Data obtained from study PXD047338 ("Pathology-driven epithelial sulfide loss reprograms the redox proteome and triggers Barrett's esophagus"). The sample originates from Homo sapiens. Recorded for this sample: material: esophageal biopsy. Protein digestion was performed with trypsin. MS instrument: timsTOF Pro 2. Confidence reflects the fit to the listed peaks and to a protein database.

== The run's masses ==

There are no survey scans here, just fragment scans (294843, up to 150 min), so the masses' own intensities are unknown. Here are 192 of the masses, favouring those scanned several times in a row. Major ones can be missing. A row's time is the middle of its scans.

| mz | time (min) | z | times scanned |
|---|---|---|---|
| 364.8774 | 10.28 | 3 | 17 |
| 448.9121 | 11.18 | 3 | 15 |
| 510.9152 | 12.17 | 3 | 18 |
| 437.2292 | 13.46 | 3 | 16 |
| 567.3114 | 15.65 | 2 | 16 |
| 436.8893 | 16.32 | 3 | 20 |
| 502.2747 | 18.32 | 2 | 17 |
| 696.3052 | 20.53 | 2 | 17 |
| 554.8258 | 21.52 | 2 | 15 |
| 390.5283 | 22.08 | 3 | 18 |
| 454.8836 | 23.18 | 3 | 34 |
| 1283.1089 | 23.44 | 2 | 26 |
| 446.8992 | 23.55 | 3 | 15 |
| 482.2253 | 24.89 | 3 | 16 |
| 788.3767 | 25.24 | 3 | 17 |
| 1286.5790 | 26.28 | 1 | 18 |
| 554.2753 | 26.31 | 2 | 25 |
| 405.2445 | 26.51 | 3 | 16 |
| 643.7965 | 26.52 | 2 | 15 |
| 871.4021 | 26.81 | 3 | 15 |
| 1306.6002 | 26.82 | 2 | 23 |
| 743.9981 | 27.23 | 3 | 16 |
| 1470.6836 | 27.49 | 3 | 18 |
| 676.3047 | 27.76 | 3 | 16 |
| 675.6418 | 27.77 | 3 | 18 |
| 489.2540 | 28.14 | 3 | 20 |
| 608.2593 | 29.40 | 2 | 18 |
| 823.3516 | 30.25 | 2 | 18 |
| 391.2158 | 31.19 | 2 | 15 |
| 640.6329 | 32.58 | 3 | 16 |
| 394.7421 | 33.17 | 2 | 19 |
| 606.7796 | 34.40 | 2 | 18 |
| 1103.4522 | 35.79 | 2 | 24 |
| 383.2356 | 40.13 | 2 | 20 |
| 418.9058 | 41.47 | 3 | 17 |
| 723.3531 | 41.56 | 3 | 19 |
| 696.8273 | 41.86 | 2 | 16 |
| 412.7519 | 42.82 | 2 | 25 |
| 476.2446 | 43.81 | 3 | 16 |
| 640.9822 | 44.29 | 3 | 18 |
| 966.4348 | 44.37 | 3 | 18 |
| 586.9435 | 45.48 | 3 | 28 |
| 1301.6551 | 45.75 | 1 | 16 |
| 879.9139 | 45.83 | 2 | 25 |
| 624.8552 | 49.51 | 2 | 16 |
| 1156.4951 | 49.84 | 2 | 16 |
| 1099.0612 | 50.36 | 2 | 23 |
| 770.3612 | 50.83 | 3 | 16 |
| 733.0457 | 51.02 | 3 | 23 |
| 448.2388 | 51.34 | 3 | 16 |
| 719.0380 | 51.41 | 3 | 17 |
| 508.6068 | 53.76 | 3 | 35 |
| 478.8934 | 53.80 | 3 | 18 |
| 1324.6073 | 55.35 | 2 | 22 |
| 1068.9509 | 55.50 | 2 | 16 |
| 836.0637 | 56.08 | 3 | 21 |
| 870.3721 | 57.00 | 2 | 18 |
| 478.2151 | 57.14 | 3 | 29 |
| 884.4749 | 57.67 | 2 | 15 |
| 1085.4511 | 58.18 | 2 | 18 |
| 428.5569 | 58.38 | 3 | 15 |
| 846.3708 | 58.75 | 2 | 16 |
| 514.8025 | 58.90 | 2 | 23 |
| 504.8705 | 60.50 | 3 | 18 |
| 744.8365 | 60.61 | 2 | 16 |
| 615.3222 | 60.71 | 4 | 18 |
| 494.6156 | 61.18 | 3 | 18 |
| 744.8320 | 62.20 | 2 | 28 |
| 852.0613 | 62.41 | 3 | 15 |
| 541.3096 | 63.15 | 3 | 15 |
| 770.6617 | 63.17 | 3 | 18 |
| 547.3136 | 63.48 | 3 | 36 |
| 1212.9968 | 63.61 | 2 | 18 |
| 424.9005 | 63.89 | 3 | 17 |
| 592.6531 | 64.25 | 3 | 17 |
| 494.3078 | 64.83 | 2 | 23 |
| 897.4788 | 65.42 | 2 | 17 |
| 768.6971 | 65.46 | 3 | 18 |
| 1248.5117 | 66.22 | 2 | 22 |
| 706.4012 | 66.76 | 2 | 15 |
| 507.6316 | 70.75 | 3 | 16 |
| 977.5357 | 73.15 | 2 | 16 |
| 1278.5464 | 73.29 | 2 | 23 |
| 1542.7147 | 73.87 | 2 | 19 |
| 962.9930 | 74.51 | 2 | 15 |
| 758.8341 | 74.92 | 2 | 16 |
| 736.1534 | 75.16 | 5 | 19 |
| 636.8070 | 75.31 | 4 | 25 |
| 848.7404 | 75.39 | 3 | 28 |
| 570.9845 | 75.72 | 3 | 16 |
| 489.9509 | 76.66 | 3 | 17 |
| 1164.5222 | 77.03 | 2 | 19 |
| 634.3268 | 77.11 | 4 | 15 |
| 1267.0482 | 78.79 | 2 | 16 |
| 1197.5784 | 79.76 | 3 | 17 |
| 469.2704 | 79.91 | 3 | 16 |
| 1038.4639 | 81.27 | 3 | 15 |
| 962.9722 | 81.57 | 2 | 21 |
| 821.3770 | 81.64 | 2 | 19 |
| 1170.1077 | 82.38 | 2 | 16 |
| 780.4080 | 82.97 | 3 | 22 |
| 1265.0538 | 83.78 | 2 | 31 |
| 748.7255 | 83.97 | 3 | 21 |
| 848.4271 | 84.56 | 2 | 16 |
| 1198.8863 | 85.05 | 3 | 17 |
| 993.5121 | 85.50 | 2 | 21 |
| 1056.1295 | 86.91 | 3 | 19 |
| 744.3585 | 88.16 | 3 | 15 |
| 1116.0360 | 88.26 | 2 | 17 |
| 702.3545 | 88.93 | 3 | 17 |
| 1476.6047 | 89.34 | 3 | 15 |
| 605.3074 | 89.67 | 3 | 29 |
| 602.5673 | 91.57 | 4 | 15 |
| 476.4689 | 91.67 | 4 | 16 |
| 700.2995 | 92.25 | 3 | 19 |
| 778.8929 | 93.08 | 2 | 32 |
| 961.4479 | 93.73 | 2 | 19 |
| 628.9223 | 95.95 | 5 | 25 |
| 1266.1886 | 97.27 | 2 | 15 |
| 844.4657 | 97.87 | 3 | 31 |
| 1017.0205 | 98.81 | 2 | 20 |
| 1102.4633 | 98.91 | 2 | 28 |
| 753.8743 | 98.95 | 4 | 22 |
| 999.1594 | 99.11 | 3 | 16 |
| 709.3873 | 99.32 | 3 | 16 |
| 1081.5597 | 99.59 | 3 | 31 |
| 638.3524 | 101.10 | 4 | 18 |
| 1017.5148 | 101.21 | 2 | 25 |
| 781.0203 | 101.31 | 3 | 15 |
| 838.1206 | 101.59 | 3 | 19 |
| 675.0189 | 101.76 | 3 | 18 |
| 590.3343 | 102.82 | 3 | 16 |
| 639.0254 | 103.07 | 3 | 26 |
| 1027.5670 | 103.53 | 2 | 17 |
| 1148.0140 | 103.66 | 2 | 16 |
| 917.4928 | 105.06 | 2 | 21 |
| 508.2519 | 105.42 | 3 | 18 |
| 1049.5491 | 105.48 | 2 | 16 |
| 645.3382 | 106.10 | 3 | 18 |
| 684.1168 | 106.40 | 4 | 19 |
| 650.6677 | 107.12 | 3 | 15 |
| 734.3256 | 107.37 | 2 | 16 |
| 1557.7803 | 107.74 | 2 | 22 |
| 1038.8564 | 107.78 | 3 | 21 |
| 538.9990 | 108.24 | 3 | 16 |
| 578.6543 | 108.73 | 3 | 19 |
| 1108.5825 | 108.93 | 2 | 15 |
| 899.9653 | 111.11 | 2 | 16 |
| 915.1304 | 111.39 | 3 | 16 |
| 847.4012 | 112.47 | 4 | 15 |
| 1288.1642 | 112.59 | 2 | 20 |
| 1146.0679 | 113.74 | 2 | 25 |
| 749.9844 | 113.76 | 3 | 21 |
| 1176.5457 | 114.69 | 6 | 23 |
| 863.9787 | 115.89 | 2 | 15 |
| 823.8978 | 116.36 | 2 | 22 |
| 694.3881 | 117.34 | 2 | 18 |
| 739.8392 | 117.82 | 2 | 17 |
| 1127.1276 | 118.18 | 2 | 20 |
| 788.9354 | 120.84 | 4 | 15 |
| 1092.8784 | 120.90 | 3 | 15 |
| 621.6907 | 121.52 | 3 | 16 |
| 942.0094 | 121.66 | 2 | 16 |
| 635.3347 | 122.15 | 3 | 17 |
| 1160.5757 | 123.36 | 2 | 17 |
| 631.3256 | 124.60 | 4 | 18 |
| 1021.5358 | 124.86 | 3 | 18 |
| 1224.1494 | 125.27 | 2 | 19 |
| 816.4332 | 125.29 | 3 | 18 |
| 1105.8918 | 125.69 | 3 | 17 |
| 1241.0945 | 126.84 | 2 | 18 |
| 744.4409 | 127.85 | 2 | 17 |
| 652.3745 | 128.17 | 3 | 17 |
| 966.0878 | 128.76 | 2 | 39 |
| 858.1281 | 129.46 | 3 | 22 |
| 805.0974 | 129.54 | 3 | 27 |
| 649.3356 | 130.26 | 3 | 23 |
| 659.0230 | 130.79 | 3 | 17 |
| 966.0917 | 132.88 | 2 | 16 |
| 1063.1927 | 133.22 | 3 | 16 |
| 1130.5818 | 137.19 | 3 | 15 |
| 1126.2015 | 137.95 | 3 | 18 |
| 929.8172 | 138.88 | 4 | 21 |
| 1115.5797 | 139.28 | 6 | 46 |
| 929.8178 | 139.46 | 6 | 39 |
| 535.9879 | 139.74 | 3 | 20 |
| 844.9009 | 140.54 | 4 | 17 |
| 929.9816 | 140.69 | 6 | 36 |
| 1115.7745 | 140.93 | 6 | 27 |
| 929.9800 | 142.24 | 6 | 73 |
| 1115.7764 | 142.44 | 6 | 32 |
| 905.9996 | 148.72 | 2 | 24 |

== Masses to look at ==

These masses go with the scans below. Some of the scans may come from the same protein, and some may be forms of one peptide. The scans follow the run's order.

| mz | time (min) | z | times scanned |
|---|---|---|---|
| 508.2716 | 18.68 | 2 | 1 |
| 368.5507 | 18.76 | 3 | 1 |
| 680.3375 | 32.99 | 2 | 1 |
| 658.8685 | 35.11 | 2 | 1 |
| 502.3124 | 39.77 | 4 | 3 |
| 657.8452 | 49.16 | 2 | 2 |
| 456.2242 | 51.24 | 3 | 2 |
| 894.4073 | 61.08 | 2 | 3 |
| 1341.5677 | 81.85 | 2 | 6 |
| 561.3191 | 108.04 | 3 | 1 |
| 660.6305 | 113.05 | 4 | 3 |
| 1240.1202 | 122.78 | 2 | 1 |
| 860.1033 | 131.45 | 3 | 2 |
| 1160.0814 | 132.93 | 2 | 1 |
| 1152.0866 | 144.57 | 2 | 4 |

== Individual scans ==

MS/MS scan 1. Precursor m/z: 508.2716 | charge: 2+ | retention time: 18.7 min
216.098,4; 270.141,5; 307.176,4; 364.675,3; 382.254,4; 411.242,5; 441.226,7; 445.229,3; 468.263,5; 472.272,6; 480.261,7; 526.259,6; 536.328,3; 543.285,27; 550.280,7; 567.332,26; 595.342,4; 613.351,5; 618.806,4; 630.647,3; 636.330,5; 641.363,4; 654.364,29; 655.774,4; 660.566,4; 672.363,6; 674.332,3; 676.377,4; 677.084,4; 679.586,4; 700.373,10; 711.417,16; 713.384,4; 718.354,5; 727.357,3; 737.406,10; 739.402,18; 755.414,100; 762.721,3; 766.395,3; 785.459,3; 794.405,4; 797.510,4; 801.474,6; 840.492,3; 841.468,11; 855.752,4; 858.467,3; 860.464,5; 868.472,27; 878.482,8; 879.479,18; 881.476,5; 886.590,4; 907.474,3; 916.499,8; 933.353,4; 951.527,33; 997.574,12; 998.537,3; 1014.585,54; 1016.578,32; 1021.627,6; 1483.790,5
First choice: M(ox)LTSGVVHR (confident, 98%)
Protein: Pre-mRNA-splicing factor ATP-dependent RNA helicase PRP16 (DHX38, Q92620)
Ion assignments: 411.242 is y3; 567.332 is y5; 654.364 is y6; 737.406 is y7-H2O; 755.414 is y7

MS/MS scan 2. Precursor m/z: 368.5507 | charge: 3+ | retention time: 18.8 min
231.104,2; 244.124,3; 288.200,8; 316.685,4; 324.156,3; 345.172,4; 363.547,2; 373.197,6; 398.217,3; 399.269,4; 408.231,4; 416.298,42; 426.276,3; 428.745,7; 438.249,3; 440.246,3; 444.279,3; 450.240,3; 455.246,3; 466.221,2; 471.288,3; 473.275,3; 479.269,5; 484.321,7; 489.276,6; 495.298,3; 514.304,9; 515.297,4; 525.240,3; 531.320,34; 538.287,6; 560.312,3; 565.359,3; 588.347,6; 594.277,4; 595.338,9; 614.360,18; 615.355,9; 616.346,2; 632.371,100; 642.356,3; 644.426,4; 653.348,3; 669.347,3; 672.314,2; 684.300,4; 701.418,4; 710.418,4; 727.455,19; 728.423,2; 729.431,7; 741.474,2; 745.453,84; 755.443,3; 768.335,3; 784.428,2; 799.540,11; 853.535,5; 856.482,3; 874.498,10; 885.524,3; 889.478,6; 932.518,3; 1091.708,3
First choice: KTEITDKLR (confident, 99%)
Protein: RuvB-like 1 (RUVBL1, Q9Y265)
Ion assignments: 288.200 is y2; 316.685 is y5(2+); 399.269 is y3-NH3; 416.298 is y3; 428.745 is y7-H2O(2+); 455.246 is b4-NH3; 479.269 is y8-H2O(2+); 514.304 is y4-NH3; 531.320 is y4; 614.360 is y5-H2O; 615.355 is y5-NH3; 632.371 is y5; 727.455 is y6-H2O; 728.423 is y6-NH3; 745.453 is y6; 856.482 is y7-H2O; 874.498 is y7

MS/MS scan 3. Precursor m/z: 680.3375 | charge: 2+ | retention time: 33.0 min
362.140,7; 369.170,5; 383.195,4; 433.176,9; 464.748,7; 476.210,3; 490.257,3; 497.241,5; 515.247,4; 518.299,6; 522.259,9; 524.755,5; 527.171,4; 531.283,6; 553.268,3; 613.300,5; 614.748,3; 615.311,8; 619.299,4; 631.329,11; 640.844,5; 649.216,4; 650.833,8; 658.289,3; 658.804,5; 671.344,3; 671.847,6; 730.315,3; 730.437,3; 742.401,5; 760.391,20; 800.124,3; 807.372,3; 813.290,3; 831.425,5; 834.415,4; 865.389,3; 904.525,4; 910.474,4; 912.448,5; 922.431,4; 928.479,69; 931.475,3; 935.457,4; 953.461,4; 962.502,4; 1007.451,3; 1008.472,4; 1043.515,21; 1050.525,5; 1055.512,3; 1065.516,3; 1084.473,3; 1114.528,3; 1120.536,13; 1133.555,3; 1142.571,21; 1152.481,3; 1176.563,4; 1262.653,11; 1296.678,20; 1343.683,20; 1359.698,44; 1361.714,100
First choice: no confident match

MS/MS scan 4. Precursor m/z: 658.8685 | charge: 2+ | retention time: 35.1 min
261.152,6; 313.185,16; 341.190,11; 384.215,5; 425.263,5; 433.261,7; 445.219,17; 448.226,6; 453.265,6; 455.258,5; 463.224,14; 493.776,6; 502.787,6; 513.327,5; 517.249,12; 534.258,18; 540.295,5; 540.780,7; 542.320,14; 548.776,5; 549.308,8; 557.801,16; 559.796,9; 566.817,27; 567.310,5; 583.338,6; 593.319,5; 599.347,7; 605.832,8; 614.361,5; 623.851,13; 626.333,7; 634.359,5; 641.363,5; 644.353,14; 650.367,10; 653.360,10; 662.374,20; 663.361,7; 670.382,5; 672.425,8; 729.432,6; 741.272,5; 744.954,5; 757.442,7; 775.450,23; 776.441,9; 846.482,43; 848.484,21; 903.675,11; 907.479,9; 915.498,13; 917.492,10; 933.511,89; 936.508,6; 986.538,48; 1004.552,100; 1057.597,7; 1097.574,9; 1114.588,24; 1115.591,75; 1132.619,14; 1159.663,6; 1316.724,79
First choice: ALQASALKAW(ox)GGK (likely, 65%); none of these (unlikely, 35%)
Protein: Fructose-bisphosphate aldolase A (ALDOA, P04075), if the peptide is right
Ion assignments: 261.152 is y3; 313.185 is b3; 445.219 is y4-H2O; 463.224 is y4; 493.776 is y10-H2O(2+); 502.787 is y10(2+); 517.249 is y5-NH3; 534.258 is y5; 557.801 is y11-H2O(2+); 566.817 is y11(2+); 650.367 is precursor-NH3(2+); 662.374 is y6; 775.450 is y7; 846.482 is y8; 915.498 is y9-H2O; 933.511 is y9; 986.538 is y10-H2O; 1004.552 is y10; 1114.588 is y11-H2O; 1115.591 is y11-NH3; 1132.619 is y11; 1316.724 is precursor

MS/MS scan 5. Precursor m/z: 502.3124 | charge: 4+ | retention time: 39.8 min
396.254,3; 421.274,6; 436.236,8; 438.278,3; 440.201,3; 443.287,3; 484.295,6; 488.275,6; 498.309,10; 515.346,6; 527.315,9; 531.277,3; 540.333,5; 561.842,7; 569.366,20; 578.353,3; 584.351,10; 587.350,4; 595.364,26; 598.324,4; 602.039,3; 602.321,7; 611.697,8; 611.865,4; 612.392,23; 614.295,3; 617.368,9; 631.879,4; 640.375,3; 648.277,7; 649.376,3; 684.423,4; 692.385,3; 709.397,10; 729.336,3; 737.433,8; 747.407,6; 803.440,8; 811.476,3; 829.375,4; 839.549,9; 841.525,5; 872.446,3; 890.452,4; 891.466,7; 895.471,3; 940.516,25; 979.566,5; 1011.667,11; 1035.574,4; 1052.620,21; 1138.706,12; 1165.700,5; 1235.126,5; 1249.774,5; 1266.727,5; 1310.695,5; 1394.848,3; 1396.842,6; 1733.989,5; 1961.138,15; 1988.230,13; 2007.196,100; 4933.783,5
First choice: VMLPKAALLVTTRPRALR (possible, 60%); none of these (possible, 40%)
Protein: NACHT, LRR and PYD domains-containing protein 2 (NLRP2, Q9NX02), if the peptide is right
Ion assignments: 438.278 is internal-PRAL; 498.309 is y4-NH3; 515.346 is y4; 569.366 is b11(2+); 595.364 is y5-NH3; 612.392 is y5; 640.375 is b6; 1052.620 is y9-NH3; 1165.700 is y10-NH3; 1394.848 is b13

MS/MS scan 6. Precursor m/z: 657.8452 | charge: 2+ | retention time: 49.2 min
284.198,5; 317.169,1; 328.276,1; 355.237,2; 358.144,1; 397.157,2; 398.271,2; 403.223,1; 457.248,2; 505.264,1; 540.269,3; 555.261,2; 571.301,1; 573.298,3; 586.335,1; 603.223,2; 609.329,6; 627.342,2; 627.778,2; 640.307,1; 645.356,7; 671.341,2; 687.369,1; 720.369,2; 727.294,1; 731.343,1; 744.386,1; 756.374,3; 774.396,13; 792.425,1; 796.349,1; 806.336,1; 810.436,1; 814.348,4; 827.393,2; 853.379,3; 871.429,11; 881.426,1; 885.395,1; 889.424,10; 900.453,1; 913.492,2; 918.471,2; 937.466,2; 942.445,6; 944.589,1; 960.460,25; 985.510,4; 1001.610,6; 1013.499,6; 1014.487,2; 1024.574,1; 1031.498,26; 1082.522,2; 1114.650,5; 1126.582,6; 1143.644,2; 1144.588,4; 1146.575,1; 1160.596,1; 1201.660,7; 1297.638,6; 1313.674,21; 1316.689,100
First choice: GILAADEST(-h2o)GSIAK (unlikely, 15%); GILAADESTGS(-h2o)IAK (unlikely, 10%); GILAADES(-h2o)TGSIAK (unlikely, 10%); none of these (likely, 65%)
Protein: Fructose-bisphosphate aldolase A (ALDOA, P04075), if the peptide is right
Ion assignments (first sequence): 284.198 is b3; 355.237 is b4; 627.342 is y7-H2O; 645.356 is y7; 774.396 is y8; 889.424 is y9; 942.445 is y10-H2O; 960.460 is y10; 1013.499 is y11-H2O; 1031.498 is y11; 1126.582 is y12-H2O; 1144.588 is y12

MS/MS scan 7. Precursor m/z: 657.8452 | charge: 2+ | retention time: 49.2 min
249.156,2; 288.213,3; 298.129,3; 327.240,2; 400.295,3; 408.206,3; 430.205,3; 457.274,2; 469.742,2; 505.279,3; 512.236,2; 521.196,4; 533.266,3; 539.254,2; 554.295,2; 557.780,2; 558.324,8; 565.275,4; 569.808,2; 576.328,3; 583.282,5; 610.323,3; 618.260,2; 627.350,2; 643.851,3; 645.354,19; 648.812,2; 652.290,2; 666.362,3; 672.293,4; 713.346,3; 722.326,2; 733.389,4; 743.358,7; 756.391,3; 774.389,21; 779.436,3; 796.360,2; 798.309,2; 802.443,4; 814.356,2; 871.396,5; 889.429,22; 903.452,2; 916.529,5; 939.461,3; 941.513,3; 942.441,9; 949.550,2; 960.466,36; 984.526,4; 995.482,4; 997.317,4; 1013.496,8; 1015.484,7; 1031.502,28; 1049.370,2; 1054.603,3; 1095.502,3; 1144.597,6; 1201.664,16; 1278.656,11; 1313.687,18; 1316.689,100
First choice: GILAADESTGS(-h2o)IAK (possible, 60%); GILAADEST(-h2o)GSIAK (unlikely, 20%); GILAADES(-h2o)TGSIAK (unlikely, 5%); none of these (unlikely, 15%)
Protein: Fructose-bisphosphate aldolase A (ALDOA, P04075)
Ion assignments (first sequence): 457.274 is y5; 558.324 is y6; 627.350 is y7-H2O; 645.354 is y7; 756.391 is y8-H2O; 774.389 is y8; 889.429 is y9; 942.441 is y10-H2O; 960.466 is y10; 1013.496 is y11-H2O; 1031.502 is y11; 1144.597 is y12

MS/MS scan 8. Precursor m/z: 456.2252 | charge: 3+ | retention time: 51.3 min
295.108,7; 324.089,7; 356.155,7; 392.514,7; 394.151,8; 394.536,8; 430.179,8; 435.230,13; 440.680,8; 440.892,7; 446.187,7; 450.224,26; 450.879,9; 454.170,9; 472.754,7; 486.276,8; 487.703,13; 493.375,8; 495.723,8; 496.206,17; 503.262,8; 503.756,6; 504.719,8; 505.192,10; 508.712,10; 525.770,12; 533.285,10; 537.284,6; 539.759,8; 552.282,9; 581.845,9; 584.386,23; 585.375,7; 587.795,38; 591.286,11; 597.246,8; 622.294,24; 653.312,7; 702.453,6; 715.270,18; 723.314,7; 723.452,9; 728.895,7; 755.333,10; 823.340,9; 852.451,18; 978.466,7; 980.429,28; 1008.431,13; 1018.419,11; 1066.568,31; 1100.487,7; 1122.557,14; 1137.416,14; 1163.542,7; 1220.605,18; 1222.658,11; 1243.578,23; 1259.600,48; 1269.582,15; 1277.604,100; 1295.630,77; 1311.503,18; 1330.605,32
First choice: no reliable match

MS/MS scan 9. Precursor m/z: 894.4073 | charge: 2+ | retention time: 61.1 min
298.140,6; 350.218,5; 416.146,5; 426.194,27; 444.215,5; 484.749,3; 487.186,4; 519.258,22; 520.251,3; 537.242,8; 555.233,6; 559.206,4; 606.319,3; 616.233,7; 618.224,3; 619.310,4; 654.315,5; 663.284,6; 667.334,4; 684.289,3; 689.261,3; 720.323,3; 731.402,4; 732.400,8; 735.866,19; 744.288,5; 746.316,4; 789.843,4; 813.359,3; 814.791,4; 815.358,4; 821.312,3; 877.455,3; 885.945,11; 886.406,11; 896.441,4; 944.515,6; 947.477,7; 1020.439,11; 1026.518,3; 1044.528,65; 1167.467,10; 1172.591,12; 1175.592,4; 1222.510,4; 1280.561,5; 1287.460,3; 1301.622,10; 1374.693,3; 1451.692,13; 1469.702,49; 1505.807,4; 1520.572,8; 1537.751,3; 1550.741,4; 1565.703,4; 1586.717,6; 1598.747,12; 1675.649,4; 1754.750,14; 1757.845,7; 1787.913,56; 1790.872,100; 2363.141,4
First choice: (ac)-M(ox)EPAEQPSELVSAEGR (confident, 99%)
Protein: Guanine nucleotide exchange factor MSS4 (RABIF, P47224)
Ion assignments: 298.140 is internal-EPA; 416.146 is b3; 426.194 is internal-PAEQ; 487.186 is b4; 519.258 is y5; 616.233 is b5; 731.402 is y7; 744.288 is b6; 947.477 is y9; 1026.518 is y10-H2O; 1044.528 is y10; 1172.591 is y11; 1301.622 is y12; 1451.692 is y14-H2O; 1469.702 is y14; 1598.747 is y15

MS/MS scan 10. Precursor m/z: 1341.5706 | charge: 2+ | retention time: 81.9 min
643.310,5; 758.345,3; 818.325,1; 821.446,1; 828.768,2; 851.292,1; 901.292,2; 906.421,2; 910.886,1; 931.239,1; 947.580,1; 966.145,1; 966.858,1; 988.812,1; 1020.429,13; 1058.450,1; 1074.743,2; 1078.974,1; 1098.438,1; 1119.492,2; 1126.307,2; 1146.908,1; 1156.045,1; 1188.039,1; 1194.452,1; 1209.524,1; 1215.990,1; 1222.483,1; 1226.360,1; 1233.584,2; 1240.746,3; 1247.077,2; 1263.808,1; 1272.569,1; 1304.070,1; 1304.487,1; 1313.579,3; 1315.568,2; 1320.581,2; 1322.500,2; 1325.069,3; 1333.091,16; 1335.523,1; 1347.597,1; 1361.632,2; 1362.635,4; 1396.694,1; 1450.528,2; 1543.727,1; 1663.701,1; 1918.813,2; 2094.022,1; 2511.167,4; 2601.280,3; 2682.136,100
First choice: EVEETDEM(ox)DQVELVDFDPNQER (probable, 90%)
Protein: DnaJ homolog subfamily A member 1 (DNAJA1, P31689)
Ion assignments: 643.310 is y5; 758.345 is y6; 1020.429 is y8; 1119.492 is y9; 1304.487 is b11-NH3; 1361.632 is y11; 1450.528 is b12

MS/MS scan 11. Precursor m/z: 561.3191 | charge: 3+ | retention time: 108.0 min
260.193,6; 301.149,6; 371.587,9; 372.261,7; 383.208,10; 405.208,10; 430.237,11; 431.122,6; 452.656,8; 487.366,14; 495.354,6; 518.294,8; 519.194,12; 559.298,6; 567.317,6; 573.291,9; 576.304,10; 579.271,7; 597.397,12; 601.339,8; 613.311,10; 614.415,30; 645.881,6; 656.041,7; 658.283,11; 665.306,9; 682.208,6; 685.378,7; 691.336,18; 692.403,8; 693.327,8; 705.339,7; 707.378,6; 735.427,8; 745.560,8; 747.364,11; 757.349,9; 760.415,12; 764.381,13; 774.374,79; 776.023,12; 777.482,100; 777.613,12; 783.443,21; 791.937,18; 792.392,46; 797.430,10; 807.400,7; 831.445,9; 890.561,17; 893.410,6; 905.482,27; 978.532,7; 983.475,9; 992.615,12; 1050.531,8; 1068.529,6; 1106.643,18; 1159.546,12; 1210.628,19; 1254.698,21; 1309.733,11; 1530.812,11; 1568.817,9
First choice: VNSKFDTIYQILLK (confident, 99%)
Protein: E3 ubiquitin/ISG15 ligase TRIM25 (TRIM25, Q14258)
Ion assignments: 260.193 is y2; 301.149 is b3; 405.208 is internal-IYQ; 518.294 is internal-IYQI; 559.298 is b5-NH3; 576.304 is b5; 597.397 is y5-NH3; 614.415 is y5; 691.336 is b6; 774.374 is b7-H2O; 777.482 is y6; 783.443 is y13-NH3(2+); 791.937 is y13(2+); 792.392 is b7; 890.561 is y7; 905.482 is b8; 1050.531 is b9-H2O; 1068.529 is b9; 1106.643 is y9

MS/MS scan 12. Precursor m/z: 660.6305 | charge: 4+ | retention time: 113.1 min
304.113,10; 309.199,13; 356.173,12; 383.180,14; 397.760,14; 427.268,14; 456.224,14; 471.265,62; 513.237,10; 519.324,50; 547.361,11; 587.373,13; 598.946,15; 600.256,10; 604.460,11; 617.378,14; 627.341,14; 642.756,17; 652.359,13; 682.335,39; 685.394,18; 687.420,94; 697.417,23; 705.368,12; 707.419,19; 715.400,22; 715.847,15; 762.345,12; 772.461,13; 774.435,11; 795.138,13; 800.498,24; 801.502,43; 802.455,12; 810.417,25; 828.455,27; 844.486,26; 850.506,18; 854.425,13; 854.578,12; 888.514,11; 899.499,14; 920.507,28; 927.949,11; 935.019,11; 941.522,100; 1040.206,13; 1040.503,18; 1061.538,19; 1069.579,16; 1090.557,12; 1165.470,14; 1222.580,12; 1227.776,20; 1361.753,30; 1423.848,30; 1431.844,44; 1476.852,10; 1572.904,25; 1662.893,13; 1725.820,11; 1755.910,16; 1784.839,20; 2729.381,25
First choice: KPPPVPALPSKLPTFGAPEQLVDLK (probable, 90%)
Protein: E3 ubiquitin/ISG15 ligase TRIM25 (TRIM25, Q14258)
Ion assignments: 471.265 is y8(2+); 519.324 is b5; 587.373 is y5; 682.335 is internal-PEQLVD; 687.420 is b7; 697.417 is y6-H2O; 800.498 is b8; 920.507 is y17(2+); 941.522 is y8; 1069.579 is y10; 1423.848 is b14

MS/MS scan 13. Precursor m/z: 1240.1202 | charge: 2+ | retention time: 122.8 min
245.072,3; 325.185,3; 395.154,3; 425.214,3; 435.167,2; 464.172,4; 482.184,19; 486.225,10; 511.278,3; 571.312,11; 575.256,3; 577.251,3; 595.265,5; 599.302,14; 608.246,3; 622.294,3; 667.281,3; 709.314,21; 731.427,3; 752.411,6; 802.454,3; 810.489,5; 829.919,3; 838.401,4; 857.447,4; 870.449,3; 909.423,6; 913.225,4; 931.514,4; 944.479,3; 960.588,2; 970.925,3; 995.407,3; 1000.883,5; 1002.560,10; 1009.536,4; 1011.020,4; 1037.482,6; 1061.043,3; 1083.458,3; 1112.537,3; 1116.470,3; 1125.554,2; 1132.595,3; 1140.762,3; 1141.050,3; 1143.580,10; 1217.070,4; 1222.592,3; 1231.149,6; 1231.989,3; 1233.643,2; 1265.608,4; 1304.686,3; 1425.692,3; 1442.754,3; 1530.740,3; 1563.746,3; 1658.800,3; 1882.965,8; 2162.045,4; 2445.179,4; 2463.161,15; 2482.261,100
First choice: LANSGINVM(ox)QVADLQSINISGN(deam)GF (probable, 85%); none of these (unlikely, 15%)
Protein: Transcription factor Sp1 (SP1, P08047)
Ion assignments: 395.154 is y4; 425.214 is b5-H2O; 464.172 is y5-H2O; 482.184 is y5; 577.251 is y6-H2O; 595.265 is y6; 709.314 is y7; 909.423 is y9; 1037.482 is y10; 1125.554 is b11-H2O; 1143.580 is b11; 1265.608 is y12; 1425.692 is b14-NH3; 1442.754 is b14; 1563.746 is y15

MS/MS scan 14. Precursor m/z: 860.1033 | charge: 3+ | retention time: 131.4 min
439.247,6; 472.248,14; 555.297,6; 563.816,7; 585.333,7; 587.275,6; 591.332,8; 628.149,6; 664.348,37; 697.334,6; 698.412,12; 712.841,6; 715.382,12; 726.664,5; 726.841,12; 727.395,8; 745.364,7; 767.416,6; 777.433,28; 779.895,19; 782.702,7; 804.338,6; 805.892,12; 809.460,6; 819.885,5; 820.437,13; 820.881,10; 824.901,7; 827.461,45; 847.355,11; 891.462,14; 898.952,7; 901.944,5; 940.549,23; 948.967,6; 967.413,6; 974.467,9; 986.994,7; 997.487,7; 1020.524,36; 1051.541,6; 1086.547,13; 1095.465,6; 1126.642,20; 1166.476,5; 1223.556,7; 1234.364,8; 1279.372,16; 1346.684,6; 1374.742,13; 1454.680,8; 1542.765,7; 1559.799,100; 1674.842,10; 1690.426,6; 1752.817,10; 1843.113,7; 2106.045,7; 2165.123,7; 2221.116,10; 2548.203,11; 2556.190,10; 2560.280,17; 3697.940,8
First choice: M(ox)KGLAFIQDPDGYWIEILNPNK (confident, 99%)
Protein: Lactoylglutathione lyase (GLO1, Q04760)
Ion assignments: 472.248 is y4; 555.297 is y9-NH3(2+); 563.816 is y9(2+); 585.333 is y5; 664.348 is b6; 698.412 is y6; 726.841 is b13(2+); 777.433 is b7; 779.895 is y13(2+); 809.460 is y7-H2O; 819.885 is b14(2+); 827.461 is y7; 940.549 is y8; 948.967 is y16-H2O(2+); 997.487 is b17(2+); 1020.524 is b9; 1126.642 is y9; 1346.684 is y11; 2221.116 is b19

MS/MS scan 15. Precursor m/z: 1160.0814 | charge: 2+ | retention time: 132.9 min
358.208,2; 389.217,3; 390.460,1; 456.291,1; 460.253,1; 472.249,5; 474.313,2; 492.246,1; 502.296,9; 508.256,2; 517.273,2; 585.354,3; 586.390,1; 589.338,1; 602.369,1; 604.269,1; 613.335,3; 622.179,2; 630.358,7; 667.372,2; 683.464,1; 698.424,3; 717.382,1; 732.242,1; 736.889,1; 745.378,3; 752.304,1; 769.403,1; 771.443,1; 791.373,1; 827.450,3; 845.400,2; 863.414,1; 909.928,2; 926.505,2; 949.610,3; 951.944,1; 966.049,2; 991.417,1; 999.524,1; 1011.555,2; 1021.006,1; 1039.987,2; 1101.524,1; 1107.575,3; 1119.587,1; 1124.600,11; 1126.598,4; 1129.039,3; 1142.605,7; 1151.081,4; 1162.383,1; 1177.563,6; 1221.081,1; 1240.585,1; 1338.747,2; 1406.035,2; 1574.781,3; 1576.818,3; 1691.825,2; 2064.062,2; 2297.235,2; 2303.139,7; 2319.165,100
First choice: GLAFIQDPDGYW(ox)IEILNPNK (possible, 40%); none of these (possible, 60%)
Protein: Lactoylglutathione lyase (GLO1, Q04760), if the peptide is right
Ion assignments: 358.208 is y3; 389.217 is b4; 460.253 is internal-AFIQ; 472.249 is y4; 502.296 is b5; 613.335 is b6-NH3; 630.358 is b6; 698.424 is y6; 745.378 is b7; 827.450 is y7; 845.400 is y14(2+); 1124.600 is y9-H2O; 1142.605 is y9; 1151.081 is precursor-H2O(2+); 1177.563 is b11; 1574.781 is y13; 2319.165 is precursor

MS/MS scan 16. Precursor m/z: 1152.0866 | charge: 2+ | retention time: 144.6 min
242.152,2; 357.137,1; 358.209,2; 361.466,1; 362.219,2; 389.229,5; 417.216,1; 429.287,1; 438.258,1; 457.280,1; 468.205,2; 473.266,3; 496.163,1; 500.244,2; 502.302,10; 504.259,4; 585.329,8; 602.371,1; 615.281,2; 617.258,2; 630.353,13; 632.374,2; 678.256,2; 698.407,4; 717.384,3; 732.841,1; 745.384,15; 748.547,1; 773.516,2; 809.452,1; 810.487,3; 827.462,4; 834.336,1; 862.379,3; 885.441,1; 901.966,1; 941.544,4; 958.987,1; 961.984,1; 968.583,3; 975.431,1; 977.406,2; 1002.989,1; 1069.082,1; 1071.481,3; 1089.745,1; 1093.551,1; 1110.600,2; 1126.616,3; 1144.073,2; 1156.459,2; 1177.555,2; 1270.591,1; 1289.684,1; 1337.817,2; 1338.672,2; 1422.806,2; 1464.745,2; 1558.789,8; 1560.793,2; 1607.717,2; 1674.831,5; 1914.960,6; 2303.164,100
Against scan 14, this peptide measures about 275.13 Da lighter. The peaks in common include that scan's y5, y6 and y7. Shifted by that mass: that scan's b7 to 502.302 (b5 here), b9 to 745.384 (b7 here).
First choice: GLAFIQDPDGYWIEILNPNK (confident, 99%)
Protein: Lactoylglutathione lyase (GLO1, Q04760)
Ion assignments: 242.152 is b3; 358.209 is y3; 502.302 is b5; 585.329 is y5; 630.353 is b6; 698.407 is y6; 745.384 is b7; 809.452 is y7-H2O; 827.462 is y7; 1126.616 is y9; 1177.555 is b11; 1289.684 is y10; 1558.789 is y13; 1914.960 is y16; 2303.164 is precursor

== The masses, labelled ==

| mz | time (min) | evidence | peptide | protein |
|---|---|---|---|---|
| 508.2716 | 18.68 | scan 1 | M(ox)LTSGVVHR | DHX38 |
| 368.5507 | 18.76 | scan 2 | KTEITDKLR | RUVBL1 |
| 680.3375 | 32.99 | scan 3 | unknown | - |
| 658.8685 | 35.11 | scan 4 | ALQASALKAW(ox)GGK (uncertain) | ALDOA, if the peptide is right |
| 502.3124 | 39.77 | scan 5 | VMLPKAALLVTTRPRALR (uncertain) | NLRP2, if the peptide is right |
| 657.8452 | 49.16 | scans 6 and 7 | GILAADESTGS(-h2o)IAK (site uncertain) | ALDOA |
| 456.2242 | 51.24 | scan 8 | unknown | - |
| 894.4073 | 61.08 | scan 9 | (ac)-M(ox)EPAEQPSELVSAEGR | RABIF |
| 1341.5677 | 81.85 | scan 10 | EVEETDEM(ox)DQVELVDFDPNQER | DNAJA1 |
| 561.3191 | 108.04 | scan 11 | VNSKFDTIYQILLK | TRIM25 |
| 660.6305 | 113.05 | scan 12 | KPPPVPALPSKLPTFGAPEQLVDLK | TRIM25 |
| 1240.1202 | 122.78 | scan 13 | LANSGINVM(ox)QVADLQSINISGN(deam)GF | SP1 |
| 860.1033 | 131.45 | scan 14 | M(ox)KGLAFIQDPDGYWIEILNPNK | GLO1 |
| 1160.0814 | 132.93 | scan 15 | GLAFIQDPDGYW(ox)IEILNPNK (only a guess) | GLO1, if the peptide is right |
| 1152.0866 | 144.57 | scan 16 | GLAFIQDPDGYWIEILNPNK | GLO1 |

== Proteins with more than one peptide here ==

- Scans 11 and 12: 2 peptides of E3 ubiquitin/ISG15 ligase TRIM25 (TRIM25, Q14258). These scans cover residues 270-283 and 392-416 of its 630 residues.
- Scans 14 and 16: 2 peptides of Lactoylglutathione lyase (GLO1, Q04760). These scans cover residues 158-179 of its 184 residues. Scan 15 may belong here too.